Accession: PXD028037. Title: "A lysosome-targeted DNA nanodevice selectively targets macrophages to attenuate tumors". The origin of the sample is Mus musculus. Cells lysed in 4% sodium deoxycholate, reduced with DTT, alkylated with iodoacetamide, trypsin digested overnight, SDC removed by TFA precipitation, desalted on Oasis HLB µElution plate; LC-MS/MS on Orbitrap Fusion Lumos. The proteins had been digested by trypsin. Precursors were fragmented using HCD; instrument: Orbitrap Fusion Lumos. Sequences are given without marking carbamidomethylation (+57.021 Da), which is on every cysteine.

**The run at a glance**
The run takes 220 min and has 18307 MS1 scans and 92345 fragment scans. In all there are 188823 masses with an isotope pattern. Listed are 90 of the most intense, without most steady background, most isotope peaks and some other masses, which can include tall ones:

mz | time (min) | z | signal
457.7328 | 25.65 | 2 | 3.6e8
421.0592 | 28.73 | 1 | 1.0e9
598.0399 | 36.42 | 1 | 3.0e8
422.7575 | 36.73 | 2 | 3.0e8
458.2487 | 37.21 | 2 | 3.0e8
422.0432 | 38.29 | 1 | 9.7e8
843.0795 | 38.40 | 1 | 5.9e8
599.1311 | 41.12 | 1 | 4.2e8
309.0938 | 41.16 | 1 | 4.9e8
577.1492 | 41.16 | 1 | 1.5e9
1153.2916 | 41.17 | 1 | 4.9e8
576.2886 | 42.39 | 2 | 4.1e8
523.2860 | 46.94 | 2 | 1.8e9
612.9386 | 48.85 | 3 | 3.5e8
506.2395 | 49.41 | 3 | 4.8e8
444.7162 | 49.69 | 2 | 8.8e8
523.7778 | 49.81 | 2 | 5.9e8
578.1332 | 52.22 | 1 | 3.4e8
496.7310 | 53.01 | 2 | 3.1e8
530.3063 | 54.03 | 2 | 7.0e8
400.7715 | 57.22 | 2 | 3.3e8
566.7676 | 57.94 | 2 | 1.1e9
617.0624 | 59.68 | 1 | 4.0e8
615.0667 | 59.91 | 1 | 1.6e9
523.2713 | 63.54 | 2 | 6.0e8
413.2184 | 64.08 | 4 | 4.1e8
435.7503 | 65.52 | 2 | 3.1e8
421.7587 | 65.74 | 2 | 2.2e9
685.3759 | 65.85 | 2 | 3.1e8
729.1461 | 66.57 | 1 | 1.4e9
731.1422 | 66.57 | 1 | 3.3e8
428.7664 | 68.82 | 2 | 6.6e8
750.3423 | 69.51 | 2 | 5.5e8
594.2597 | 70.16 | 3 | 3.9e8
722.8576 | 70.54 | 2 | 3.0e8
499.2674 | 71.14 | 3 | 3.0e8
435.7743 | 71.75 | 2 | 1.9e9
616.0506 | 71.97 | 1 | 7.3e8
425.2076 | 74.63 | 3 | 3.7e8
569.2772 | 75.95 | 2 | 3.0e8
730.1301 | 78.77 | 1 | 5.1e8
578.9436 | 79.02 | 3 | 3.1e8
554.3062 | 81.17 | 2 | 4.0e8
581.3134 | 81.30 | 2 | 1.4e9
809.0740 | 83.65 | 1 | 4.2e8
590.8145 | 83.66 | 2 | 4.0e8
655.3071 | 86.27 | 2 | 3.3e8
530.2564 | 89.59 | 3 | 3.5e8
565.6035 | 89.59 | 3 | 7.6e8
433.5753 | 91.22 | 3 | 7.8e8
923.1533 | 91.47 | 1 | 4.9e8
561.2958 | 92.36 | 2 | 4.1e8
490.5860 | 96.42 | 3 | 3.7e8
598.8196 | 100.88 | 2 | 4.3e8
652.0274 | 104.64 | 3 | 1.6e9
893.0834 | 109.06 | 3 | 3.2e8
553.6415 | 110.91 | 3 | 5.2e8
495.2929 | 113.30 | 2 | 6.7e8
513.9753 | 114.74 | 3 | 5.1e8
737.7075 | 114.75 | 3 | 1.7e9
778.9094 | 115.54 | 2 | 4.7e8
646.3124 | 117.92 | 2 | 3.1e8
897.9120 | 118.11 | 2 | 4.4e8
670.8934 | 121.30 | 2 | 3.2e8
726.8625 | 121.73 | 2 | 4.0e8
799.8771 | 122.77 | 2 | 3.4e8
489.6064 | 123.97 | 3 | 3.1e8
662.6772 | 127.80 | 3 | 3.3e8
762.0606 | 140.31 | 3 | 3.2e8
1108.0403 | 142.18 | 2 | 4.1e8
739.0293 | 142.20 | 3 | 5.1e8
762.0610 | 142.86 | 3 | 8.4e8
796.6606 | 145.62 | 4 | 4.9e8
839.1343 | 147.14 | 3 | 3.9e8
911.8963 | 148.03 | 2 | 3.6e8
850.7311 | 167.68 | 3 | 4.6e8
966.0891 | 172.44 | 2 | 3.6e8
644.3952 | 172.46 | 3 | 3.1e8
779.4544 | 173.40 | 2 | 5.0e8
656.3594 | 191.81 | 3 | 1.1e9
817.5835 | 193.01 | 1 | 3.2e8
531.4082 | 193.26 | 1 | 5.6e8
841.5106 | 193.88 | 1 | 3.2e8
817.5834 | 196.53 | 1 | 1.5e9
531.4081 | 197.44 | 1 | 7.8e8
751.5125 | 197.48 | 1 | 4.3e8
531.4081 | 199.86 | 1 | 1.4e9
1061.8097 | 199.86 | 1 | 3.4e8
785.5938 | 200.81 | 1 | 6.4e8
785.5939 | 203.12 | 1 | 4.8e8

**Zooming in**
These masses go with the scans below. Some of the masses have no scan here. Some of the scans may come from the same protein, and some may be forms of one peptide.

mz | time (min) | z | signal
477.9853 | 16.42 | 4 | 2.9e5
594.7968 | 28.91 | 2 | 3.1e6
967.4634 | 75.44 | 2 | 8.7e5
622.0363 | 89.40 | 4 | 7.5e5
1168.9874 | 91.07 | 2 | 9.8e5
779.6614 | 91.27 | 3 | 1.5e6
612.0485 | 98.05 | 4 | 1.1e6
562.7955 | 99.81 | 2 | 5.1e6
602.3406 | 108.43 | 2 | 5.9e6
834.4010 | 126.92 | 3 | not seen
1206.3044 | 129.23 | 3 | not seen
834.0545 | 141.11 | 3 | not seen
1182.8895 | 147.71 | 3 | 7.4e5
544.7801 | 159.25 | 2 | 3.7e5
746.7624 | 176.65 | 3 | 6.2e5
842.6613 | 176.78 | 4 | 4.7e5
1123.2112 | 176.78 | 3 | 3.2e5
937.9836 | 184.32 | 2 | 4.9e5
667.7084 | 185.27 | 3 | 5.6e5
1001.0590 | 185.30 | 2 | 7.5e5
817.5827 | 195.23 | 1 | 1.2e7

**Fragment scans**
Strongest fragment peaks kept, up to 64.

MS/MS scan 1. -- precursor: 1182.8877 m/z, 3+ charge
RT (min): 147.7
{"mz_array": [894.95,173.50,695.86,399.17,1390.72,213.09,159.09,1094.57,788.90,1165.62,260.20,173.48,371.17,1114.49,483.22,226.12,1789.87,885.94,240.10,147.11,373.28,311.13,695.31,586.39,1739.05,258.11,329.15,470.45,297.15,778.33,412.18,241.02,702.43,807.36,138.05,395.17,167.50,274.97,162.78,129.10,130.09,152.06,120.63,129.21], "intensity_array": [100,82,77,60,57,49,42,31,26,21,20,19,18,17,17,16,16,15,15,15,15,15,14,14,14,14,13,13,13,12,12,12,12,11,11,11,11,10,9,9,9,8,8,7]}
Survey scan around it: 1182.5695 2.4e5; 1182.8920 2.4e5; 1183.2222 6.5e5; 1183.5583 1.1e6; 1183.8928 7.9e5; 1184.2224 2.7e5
Candidate: EQATADGGPSSLQQDSSVPDWPQATEYDNVILK
ID confidence: 90%
Peak labels: y1 +K (147.11), y2 +L (260.20), y3 +I (373.28), y5 +NV (586.39), y9 (1094.57), y10 +A (1165.62), y12 +PQ (1390.72), y12++ (695.86), y13++ +W (788.90), y15++ +PD (894.95), b2 +EQ (258.11), b3 +A (329.15), b12 (1114.49), y1-H2O (129.10), y1-NH3 (130.09), y15-H2O++ (885.94), b2-H2O (240.10), b3-H2O (311.13), b4-H2O (412.18), b5-H2O (483.22), int(PD) (213.09), int(PQ) (226.12), int(PQA) (297.15), int(PDW) (399.17), int(PDWPQA) (695.31), imm(W) (159.09)

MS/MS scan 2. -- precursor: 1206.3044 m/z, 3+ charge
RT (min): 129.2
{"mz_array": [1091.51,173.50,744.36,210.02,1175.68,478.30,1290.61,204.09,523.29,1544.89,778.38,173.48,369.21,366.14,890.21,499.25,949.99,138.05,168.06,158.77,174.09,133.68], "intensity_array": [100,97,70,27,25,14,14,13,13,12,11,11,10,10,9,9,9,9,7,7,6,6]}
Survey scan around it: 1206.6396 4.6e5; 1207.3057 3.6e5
Candidate: LAADGAAKPPLAVPTVAPGLATTTAAAQPSYPSQEQR
ID confidence: 60%
Other candidates: none of these (40%)
Peak labels: y6 (744.36), y9 +PSY (1091.51), y11 +AQ (1290.61), b6 (499.25), b13 (1175.68), int(AVPT) (369.21), int(PPLAV) (478.30), int(PTVAPG) (523.29)

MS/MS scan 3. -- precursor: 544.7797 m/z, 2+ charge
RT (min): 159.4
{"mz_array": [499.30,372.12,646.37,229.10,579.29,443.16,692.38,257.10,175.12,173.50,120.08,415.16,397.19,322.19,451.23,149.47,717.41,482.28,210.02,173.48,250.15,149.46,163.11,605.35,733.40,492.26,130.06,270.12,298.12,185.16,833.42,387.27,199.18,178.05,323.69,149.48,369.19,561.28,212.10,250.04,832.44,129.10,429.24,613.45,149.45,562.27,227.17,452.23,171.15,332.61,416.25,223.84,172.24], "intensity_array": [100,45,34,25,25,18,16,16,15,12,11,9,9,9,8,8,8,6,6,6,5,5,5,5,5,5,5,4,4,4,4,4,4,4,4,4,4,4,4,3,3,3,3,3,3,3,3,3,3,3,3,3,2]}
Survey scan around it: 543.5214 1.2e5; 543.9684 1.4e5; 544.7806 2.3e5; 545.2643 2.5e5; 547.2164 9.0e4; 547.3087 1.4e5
Candidate: (pyro)-QWVIQEFR
ID confidence: 99%
Peak labels: y1 +R (175.12), y2 +F (322.19), y3 +E (451.23), y4 +Q (579.29), y5 +I (692.38), b2 +(pyro)-QW (298.12), b3 +V (397.19), y4-H2O (561.28), y4-NH3 (562.27), b4-H2O (492.26), a2 (270.12), a3 (369.19), imm(F) (120.08)

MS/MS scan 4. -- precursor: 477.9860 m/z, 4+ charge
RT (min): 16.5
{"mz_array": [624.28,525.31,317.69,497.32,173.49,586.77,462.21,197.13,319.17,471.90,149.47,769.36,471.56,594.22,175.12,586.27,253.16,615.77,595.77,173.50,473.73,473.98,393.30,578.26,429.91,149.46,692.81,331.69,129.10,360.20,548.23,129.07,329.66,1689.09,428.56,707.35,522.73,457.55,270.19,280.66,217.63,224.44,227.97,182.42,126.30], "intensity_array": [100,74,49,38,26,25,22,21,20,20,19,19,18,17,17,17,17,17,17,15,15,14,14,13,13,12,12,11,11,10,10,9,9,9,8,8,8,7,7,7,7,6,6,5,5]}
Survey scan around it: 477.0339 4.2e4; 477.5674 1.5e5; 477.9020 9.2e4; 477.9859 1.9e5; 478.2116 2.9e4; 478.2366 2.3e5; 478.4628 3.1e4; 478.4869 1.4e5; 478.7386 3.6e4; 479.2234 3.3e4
Candidate: IRPSAHGARPGSQN(deam)CGSR
ID confidence: 85%
Other candidates: none of these (15%)
Peak labels: y1 +R (175.12), y3 +GS (319.17), y5 +N(deam)C (594.22), y11++ (595.77), y12++ +G (624.28), y13++ +H (692.81), y13+++ (462.21), b2 +IR (270.19), b5 +PSA (525.31), b6++ +H (331.69), b7++ +G (360.20), y11-H2O++ (586.77), y12-NH3++ (615.77), b2-NH3 (253.16), b14-NH3++ (707.35), a5 (497.32), precursor-NH3++++ (473.73), int(GA) (129.07)

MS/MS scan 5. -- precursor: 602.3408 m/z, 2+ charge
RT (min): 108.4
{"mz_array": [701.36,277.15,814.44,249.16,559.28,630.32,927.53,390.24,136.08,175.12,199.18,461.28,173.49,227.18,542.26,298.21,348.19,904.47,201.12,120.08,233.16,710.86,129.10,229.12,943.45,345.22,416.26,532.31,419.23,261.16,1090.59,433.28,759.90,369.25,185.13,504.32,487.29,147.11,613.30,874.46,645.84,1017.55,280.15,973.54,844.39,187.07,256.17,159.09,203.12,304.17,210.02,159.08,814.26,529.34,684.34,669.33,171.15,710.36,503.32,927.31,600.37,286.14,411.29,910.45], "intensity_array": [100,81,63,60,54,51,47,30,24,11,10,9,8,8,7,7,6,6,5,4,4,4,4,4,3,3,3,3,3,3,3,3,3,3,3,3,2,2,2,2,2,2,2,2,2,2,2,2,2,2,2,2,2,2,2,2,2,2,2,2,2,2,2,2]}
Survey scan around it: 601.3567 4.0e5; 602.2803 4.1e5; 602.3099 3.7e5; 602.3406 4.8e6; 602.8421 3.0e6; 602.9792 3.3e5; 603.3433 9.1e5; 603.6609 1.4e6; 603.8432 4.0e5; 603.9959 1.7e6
Candidate: LYLLAAPSAER
ID confidence: 99%
Peak labels: y1 +R (175.12), y2 +E (304.17), y5 +PSA (559.28), y5++ (280.15), y6 +A (630.32), y7 +A (701.36), y8 +L (814.44), y9 +L (927.53), y10 +Y (1090.59), b2 +LY (277.15), b3 +L (390.24), b4 +L (503.32), y5-NH3 (542.26), y6-NH3 (613.30), a2 (249.16), int(SA) (159.08), int(LA) (185.13), int(LL-CO) (199.18), int(LL) (227.18), int(LAA) (256.17), int(LLA) (298.21), int(LLAA) (369.25), int(YLLA) (461.28), imm(Y) (136.08)

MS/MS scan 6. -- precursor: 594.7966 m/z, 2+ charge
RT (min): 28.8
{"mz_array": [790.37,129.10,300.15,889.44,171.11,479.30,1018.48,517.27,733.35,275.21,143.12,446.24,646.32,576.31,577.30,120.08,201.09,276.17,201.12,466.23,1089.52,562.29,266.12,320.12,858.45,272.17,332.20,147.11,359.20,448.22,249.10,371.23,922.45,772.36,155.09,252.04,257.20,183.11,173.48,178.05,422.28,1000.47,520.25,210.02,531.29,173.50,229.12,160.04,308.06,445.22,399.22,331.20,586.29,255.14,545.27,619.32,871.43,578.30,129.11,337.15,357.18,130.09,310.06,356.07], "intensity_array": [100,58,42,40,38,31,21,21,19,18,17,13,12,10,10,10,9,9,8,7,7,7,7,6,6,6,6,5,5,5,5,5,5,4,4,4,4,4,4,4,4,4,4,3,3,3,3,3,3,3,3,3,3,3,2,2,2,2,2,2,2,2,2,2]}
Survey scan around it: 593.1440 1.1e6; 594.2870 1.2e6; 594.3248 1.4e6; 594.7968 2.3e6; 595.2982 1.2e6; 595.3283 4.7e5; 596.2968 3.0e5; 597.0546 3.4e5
Candidate: VAEVGSEASSPR
ID confidence: 99%
Peak labels: y3 +SPR (359.20), y4 +S (446.24), y5 +A (517.27), y6 +E (646.32), y7 +S (733.35), y8 +G (790.37), y9 +V (889.44), y9++ (445.22), y10 +E (1018.48), y11 +A (1089.52), b2 +VA (171.11), b3 +E (300.15), b4 +V (399.22), y2-NH3 (255.14), y8-H2O (772.36), y9-H2O (871.43), y10-H2O (1000.47), a2 (143.12), a4 (371.23), precursor-NH3++ (586.29), int(AE) (201.09), int(EV-CO) (201.12), int(EV) (229.12), int(AEVG) (357.18), imm(R) (129.11)

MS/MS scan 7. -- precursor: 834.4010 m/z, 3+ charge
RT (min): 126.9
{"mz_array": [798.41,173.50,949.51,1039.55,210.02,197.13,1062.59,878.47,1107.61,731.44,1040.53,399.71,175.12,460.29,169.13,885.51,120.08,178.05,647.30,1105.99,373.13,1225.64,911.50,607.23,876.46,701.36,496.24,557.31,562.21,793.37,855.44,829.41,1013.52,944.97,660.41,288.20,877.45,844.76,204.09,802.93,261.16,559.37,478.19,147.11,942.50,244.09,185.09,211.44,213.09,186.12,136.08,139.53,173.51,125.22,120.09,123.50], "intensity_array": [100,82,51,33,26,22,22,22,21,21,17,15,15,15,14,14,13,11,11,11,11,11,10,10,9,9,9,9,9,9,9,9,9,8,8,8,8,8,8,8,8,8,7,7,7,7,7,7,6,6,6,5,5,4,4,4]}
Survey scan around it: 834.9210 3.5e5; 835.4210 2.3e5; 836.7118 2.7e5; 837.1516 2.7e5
Candidate: ESSPSWSTDSSLEPVLPGSPTPSR at M+1
ID confidence: 90%
Peak labels: y1 +R (175.12), y5 (557.31), y7 +GS (701.36), y8 +P (798.41), y8++ (399.71), y9 +L (911.50), y11 +PV (1107.61)

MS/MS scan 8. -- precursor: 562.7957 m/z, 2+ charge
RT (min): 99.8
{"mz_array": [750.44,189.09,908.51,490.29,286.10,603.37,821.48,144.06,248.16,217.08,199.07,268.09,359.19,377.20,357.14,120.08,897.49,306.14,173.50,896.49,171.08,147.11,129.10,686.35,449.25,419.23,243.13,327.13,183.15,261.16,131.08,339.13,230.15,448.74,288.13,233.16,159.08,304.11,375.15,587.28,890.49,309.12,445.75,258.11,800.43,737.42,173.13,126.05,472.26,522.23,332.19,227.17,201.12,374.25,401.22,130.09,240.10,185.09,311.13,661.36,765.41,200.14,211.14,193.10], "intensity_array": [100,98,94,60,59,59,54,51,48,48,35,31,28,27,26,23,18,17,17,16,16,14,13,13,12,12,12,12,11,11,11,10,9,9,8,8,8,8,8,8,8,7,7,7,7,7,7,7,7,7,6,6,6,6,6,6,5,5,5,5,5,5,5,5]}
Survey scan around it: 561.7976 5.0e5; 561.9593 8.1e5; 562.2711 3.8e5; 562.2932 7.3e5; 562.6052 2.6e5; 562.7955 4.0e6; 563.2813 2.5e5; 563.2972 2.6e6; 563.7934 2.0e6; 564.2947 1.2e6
Candidate: DTSAFILETK
ID confidence: 99%
Peak labels: y1 +K (147.11), y2 +T (248.16), y3 +E (377.20), y4 +L (490.29), y5 +I (603.37), y6 +F (750.44), y7 +A (821.48), y8 +S (908.51), b2 +DT (217.08), b3 +S (304.11), b4 +A (375.15), y1-H2O (129.10), y1-NH3 (130.09), y2-H2O (230.15), y3-H2O (359.19), y8-H2O (890.49), y8-H2O++ (445.75), b2-H2O (199.07), b3-H2O (286.10), b4-H2O (357.14), a2 (189.09), int(SA-CO) (131.08), int(SA) (159.08), int(IL) (227.17), int(FI-CO) (233.16), int(LE) (243.13), int(FI) (261.16), int(SAF-H2O) (288.13), int(SAF) (306.14), int(AFI) (332.19), int(FIL) (374.25), int(SAFI) (419.23), imm(F) (120.08)

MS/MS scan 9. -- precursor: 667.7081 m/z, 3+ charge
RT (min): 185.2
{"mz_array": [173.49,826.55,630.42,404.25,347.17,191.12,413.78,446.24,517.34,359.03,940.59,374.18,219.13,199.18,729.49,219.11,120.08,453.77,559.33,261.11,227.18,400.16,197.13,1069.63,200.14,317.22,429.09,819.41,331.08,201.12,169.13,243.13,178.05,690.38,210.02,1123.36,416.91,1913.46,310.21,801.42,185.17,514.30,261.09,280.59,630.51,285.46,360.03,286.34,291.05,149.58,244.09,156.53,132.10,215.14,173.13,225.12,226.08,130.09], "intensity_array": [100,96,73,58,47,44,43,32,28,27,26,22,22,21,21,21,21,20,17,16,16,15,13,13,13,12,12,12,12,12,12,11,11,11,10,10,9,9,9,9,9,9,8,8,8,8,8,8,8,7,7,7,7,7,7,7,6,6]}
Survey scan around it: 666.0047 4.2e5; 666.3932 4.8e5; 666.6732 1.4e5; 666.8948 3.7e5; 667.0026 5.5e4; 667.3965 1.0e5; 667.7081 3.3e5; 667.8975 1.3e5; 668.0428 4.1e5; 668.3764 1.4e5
Candidate: AFQVLMELENPVLISLGK
ID confidence: 99%
Peak labels: y3 +LGK (317.22), y4 +S (404.25), y5 +I (517.34), y6 +L (630.42), y7 +V (729.49), y8 +P (826.55), y8++ (413.78), y9 +N (940.59), y10 +E (1069.63), b2 +AF (219.11), b3 +Q (347.17), b4 +V (446.24), b5 +L (559.33), b6 +M (690.38), b7 +E (819.41), y1-NH3 (130.09), a2 (191.12), int(PV-CO) (169.13), int(IS-CO) (173.13), int(PV) (197.13), int(LI-CO) (199.18), int(IS) (201.12), int(EL-CO) (215.14), int(EL-H2O) (225.12), int(EN-H2O) (226.08), int(LI) (227.18), int(EL) (243.13), int(EN) (244.09), int(LME) (374.18), imm(F) (120.08)

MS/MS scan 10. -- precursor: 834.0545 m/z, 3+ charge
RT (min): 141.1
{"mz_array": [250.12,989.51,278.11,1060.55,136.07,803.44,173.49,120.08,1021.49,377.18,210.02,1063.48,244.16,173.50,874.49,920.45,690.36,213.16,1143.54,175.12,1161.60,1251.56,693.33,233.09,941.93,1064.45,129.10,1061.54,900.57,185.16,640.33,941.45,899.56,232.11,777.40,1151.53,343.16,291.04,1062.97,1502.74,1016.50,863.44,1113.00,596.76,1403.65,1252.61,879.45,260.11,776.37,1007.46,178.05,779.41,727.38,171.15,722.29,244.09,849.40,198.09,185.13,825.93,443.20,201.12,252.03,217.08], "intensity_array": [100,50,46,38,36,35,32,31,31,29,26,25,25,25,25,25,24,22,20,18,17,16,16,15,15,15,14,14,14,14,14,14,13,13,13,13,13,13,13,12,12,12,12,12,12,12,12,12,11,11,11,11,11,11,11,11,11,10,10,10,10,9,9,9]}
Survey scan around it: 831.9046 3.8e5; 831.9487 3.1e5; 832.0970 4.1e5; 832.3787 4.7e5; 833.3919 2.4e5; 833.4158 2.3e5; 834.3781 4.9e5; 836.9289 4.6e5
Candidate: EGMTKDECLQFTAN(deam)ALALAMER
ID confidence: 90%
Peak labels: y1 +R (175.12), y6 (690.36), y7 +L (803.44), y8 +A (874.49), y9 +N(deam) (989.51), y10 +A (1060.55), y11 +T (1161.60), b9 (1064.45), b10++ +Q (596.76), int(QFT) (377.18), imm(F) (120.08)

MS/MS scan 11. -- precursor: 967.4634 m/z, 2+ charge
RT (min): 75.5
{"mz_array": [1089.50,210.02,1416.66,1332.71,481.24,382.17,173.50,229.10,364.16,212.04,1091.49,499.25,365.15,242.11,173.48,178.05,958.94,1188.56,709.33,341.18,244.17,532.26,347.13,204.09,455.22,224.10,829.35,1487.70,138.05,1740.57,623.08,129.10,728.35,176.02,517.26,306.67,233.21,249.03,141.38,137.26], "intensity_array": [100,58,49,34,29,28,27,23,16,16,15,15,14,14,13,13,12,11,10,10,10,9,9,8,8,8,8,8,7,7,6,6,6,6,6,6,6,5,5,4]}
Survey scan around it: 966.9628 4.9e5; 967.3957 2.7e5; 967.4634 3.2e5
Candidate: GTTVSAPMVPSSASQGACPK at M+1
ID confidence: 90%
Peak labels: y2 +PK (244.17), y5 +GAC (532.26), y11 (1089.50), y12 +V (1188.56), y14 +PM (1416.66), y15 +A (1487.70), b6 (517.26), y1-H2O (129.10), b3-H2O (242.11), b4-H2O (341.18), b6-H2O (499.25)

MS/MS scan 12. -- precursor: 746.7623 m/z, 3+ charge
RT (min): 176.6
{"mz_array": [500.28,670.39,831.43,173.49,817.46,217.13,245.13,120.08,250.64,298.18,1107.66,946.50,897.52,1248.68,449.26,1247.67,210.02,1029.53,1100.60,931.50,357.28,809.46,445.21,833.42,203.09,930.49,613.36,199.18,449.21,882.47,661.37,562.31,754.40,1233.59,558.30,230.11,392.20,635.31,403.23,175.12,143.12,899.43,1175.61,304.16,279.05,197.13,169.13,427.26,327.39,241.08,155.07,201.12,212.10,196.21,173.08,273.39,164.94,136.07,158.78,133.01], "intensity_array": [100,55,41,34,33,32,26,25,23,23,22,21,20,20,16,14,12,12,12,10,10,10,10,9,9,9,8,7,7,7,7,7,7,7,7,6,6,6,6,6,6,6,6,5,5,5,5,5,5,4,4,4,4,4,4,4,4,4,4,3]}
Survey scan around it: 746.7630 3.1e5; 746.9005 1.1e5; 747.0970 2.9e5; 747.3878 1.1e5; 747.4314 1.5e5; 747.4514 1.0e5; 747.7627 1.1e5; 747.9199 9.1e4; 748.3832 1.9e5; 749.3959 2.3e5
Candidate: EQILELLVLEQFLGILPDR
ID confidence: 35%
Other candidates: none of these (65%)
Peak labels: y1 +R (175.12), y4 +LPD (500.28), y4++ (250.64), y5 +I (613.36), y6 +G (670.39), b2-NH3 (241.08), a2 (230.11), imm(F) (120.08)

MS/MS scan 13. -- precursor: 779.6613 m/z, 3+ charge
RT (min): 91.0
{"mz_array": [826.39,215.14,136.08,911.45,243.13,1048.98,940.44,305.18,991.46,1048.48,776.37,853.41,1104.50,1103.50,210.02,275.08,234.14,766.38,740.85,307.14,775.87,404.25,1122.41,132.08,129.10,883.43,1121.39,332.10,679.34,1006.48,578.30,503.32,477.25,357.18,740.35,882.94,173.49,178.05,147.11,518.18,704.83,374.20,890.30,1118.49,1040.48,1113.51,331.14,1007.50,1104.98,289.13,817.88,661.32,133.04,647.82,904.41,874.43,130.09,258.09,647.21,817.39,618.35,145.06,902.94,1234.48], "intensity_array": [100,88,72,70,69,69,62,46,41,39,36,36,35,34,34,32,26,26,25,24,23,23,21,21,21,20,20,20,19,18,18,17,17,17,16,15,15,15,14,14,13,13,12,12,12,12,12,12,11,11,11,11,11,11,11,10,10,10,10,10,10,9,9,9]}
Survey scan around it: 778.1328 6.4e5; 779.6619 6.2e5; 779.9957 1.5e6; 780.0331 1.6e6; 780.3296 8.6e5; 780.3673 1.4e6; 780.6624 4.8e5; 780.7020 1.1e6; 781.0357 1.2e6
Candidate: SGSPCMEENELYSSSTTGLCK
ID confidence: 99%
Peak labels: y1 +K (147.11), y2 +C (307.14), y4 +GL (477.25), y5 +T (578.30), y6 +T (679.34), y7 +S (766.38), y8 +S (853.41), y9 +S (940.44), y10 +Y (1103.50), b2 +SG (145.06), b10 (1121.39), b11 +L (1234.48), y1-H2O (129.10), y1-NH3 (130.09), y2-H2O (289.13), int(GLC) (331.14), int(NEL) (357.18), int(PCMEE) (647.21), imm(C(cam)) (133.04), imm(Y) (136.08), y10 13C (1104.50)

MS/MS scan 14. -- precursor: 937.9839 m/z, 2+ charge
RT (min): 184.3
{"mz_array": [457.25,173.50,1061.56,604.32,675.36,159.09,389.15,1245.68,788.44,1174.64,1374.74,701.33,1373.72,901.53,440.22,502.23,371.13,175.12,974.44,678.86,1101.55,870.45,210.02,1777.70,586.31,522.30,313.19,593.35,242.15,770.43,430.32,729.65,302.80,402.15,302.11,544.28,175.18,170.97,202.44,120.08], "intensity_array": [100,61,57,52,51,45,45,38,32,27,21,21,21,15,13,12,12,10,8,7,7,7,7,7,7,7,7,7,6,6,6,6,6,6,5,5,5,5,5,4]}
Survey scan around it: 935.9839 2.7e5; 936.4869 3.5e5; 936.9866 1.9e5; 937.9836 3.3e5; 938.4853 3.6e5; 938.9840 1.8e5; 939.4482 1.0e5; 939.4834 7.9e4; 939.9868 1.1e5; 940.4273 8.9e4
Candidate: SDWIQAICLLAFPGQR
ID confidence: 99%
Peak labels: y1 +R (175.12), y4 +PGQ (457.25), y5 +F (604.32), y6 +A (675.36), y7 +L (788.44), y8 +L (901.53), y9 +C (1061.56), y10 +I (1174.64), y11 +A (1245.68), y12 +Q (1373.72), b3 +SDW (389.15), b4 +I (502.23), b6 +QA (701.33), b8 +IC (974.44), y4-NH3 (440.22), y12-NH3++ (678.86), b3-H2O (371.13), int(IQ) (242.15), int(DW) (302.11), int(IQA) (313.19), imm(F) (120.08), imm(W) (159.09)

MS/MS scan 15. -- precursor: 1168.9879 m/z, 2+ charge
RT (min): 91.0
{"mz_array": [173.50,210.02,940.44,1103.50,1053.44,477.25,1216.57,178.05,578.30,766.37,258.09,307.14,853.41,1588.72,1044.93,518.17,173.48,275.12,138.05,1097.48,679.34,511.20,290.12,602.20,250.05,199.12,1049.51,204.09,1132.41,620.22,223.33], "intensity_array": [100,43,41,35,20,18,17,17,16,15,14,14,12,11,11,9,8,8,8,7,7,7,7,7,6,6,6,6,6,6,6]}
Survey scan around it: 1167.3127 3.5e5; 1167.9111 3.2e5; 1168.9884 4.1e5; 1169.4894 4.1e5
The same neutral mass as scan 13, at another charge and at about the same time. Shared peaks include that scan's y2, y4, y5, y6, y7, y8, y9 and y10.
Candidate: SGSPCMEENELYSSSTTGLCK
ID confidence: 99%
Peak labels: y2 +CK (307.14), y4 +GL (477.25), y5 +T (578.30), y6 +T (679.34), y7 +S (766.37), y8 +S (853.41), y9 +S (940.44), y10 +Y (1103.50), y11 +L (1216.57), y14 +ENE (1588.72), y18++ (1053.44), b6 (620.22), y2-NH3 (290.12), y18-NH3++ (1044.93), b6-H2O (602.20), int(PC) (258.09), int(PCME) (518.17)

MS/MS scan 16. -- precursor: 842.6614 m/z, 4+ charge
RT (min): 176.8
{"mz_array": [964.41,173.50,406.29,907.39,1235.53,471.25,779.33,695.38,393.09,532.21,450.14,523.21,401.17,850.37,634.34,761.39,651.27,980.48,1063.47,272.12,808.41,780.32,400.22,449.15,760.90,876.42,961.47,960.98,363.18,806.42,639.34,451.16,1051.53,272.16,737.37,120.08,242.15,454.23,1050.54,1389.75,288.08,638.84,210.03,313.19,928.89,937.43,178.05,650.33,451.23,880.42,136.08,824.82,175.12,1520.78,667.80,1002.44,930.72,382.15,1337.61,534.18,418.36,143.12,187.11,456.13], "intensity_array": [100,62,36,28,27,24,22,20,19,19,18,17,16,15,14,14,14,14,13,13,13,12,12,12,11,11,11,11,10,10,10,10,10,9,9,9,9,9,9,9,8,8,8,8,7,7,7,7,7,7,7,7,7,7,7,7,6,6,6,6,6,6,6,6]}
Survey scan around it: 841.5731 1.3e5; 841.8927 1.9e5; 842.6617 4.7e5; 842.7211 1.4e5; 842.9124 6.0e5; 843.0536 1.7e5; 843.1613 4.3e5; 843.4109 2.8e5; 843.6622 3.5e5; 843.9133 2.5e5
Candidate: SALQAIGVEAHQAIMIGDDIVGDVGGAQQCGMR
ID confidence: 99%
Peak labels: y1 +R (175.12), y3 +GM (363.18), y4 +C (523.21), y5 +Q (651.27), y6 +Q (779.33), y7 +A (850.37), y8 +G (907.39), y9 +G (964.41), y10 +V (1063.47), y12 +GD (1235.53), y13++ +V (667.80), b3 +SAL (272.16), b4 +Q (400.22), b5 +A (471.25), b13++ (638.84), b14 +I (1389.75), b14++ (695.38), b15 +M (1520.78), b15++ (760.90), b19++ (960.98), b5-NH3 (454.23), int(LQ) (242.15), int(VGD) (272.12), int(GDD) (288.08), int(ALQ) (313.19), int(IGDD) (401.17), b13++ 13C (639.34)

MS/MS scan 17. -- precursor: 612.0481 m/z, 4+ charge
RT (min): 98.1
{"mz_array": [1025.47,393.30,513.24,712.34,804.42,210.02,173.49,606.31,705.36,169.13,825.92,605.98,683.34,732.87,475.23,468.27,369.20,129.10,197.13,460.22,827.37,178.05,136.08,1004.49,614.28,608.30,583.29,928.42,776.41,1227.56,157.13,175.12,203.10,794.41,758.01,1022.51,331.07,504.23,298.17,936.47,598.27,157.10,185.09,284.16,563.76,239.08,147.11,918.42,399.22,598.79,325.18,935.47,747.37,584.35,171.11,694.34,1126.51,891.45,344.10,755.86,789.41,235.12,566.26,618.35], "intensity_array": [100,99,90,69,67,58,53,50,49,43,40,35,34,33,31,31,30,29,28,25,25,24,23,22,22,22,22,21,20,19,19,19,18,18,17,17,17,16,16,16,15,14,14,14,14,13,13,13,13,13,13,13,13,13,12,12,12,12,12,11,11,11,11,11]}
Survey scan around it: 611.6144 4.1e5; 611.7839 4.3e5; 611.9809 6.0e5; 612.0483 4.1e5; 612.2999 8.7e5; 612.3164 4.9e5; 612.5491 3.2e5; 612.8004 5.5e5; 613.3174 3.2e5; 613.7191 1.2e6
Candidate: VPHLEEVMSPVTTPTDEDVGHR
ID confidence: 99%
Peak labels: y1 +R (175.12), y3 +GH (369.20), y4 +V (468.27), y5 +D (583.29), y6 +E (712.34), y7 +D (827.37), y8 +T (928.42), y9 +P (1025.47), y9++ (513.24), y10 +T (1126.51), y10++ (563.76), y11 +T (1227.56), y11++ (614.28), y13+++ +PV (475.23), y14++ +S (755.86), y14+++ (504.23), b2 +VP (197.13), b6 (705.36), b7 +V (804.42), b8 +M (935.47), b9 +S (1022.51), y5-NH3 (566.26), y6-H2O (694.34), b9-H2O (1004.49), a2 (169.13), int(VG-CO) (129.10), int(VG) (157.10), int(SP) (185.09), int(TT) (203.10), int(PH) (235.12), int(SPV) (284.16), int(PVT) (298.17)

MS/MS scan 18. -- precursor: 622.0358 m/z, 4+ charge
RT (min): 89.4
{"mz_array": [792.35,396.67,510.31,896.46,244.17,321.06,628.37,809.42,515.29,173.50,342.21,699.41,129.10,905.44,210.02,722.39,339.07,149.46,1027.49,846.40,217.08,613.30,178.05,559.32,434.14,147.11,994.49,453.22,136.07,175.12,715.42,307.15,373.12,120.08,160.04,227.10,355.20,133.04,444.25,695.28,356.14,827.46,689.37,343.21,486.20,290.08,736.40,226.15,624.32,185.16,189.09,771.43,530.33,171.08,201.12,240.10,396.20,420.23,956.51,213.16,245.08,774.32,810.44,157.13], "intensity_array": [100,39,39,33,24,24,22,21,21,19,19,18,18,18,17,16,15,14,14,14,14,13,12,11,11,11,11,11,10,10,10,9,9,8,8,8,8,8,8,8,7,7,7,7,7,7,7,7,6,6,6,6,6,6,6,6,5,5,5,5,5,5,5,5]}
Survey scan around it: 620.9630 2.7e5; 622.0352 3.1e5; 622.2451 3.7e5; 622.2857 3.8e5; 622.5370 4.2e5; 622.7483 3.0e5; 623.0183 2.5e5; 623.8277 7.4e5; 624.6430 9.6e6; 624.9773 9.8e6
Candidate: KAAAPAPEEEMDECEQALAAEPK
ID confidence: 99%
Peak labels: y1 +K (147.11), y2 +P (244.17), y4 +AE (444.25), y5 +A (515.29), y6 +L (628.37), y7 +A (699.41), y8 +Q (827.46), y9 +E (956.51), b4 (342.21), b6 +PA (510.31), b8 +PE (736.40), b10 +EE (994.49), y1-H2O (129.10), y2-H2O (226.15), y3-H2O (355.20), y8-NH3 (810.44), int(PEE) (356.14), imm(C(cam)) (133.04)

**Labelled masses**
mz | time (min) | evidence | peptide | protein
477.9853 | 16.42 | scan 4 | IRPSAHGARPGSQN(deam)CGSR | Limd1
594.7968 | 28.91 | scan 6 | VAEVGSEASSPR | Dok2
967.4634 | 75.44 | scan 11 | GTTVSAPMVPSSASQGACPK at M+1 | Limd1
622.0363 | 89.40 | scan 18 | KAAAPAPEEEMDECEQALAAEPK | Eef1g
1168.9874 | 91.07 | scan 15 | SGSPCMEENELYSSSTTGLCK | Dok2
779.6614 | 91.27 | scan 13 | SGSPCMEENELYSSSTTGLCK | Dok2
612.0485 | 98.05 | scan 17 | VPHLEEVMSPVTTPTDEDVGHR | Gramd1b
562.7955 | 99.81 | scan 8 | DTSAFILETK | Dok2
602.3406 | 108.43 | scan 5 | LYLLAAPSAER | Dok2
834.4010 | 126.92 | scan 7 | ESSPSWSTDSSLEPVLPGSPTPSR at M+1 | Limd1
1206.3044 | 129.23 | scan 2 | LAADGAAKPPLAVPTVAPGLATTTAAAQPSYPSQEQR (uncertain) | Limd1, if the peptide is right
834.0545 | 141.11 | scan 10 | EGMTKDECLQFTAN(deam)ALALAMER | Psmb6
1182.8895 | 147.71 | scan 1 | EQATADGGPSSLQQDSSVPDWPQATEYDNVILK | Dok2
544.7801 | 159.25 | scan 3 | (pyro)-QWVIQEFR | Fnta
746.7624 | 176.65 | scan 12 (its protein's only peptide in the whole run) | EQILELLVLEQFLGILPDR (only a guess) | Zscan18, if the peptide is right (rests on one peptide)
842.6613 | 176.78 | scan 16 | SALQAIGVEAHQAIMIGDDIVGDVGGAQQCGMR | Lhpp
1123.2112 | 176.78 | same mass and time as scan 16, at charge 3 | SALQAIGVEAHQAIMIGDDIVGDVGGAQQCGMR | Lhpp
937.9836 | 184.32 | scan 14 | SDWIQAICLLAFPGQR | Dok2
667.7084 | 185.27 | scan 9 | AFQVLMELENPVLISLGK | Lhpp
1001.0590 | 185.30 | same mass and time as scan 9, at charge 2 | AFQVLMELENPVLISLGK | Lhpp
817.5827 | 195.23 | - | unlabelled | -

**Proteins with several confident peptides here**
- Scans 1, 5, 6, 8, 13, 14 and 15: 6 peptides of Docking protein 2 (Dok2, O70469). These scans cover residues 71-92, 95-121, 131-151 and 376-408 of its 412 residues.
- Scans 4, 7 and 11: 3 peptides of LIM domain-containing protein 1 (Limd1, Q9QXD8). These scans cover residues 128-145, 286-305 and 395-418 of its 668 residues. Scan 2 may belong here too.
- Scans 9 and 16: 2 peptides of Phospholysine phosphohistidine inorganic pyrophosphate phosphatase (Lhpp, Q9D7I5). These scans cover residues 138-155 and 197-229 of its 270 residues.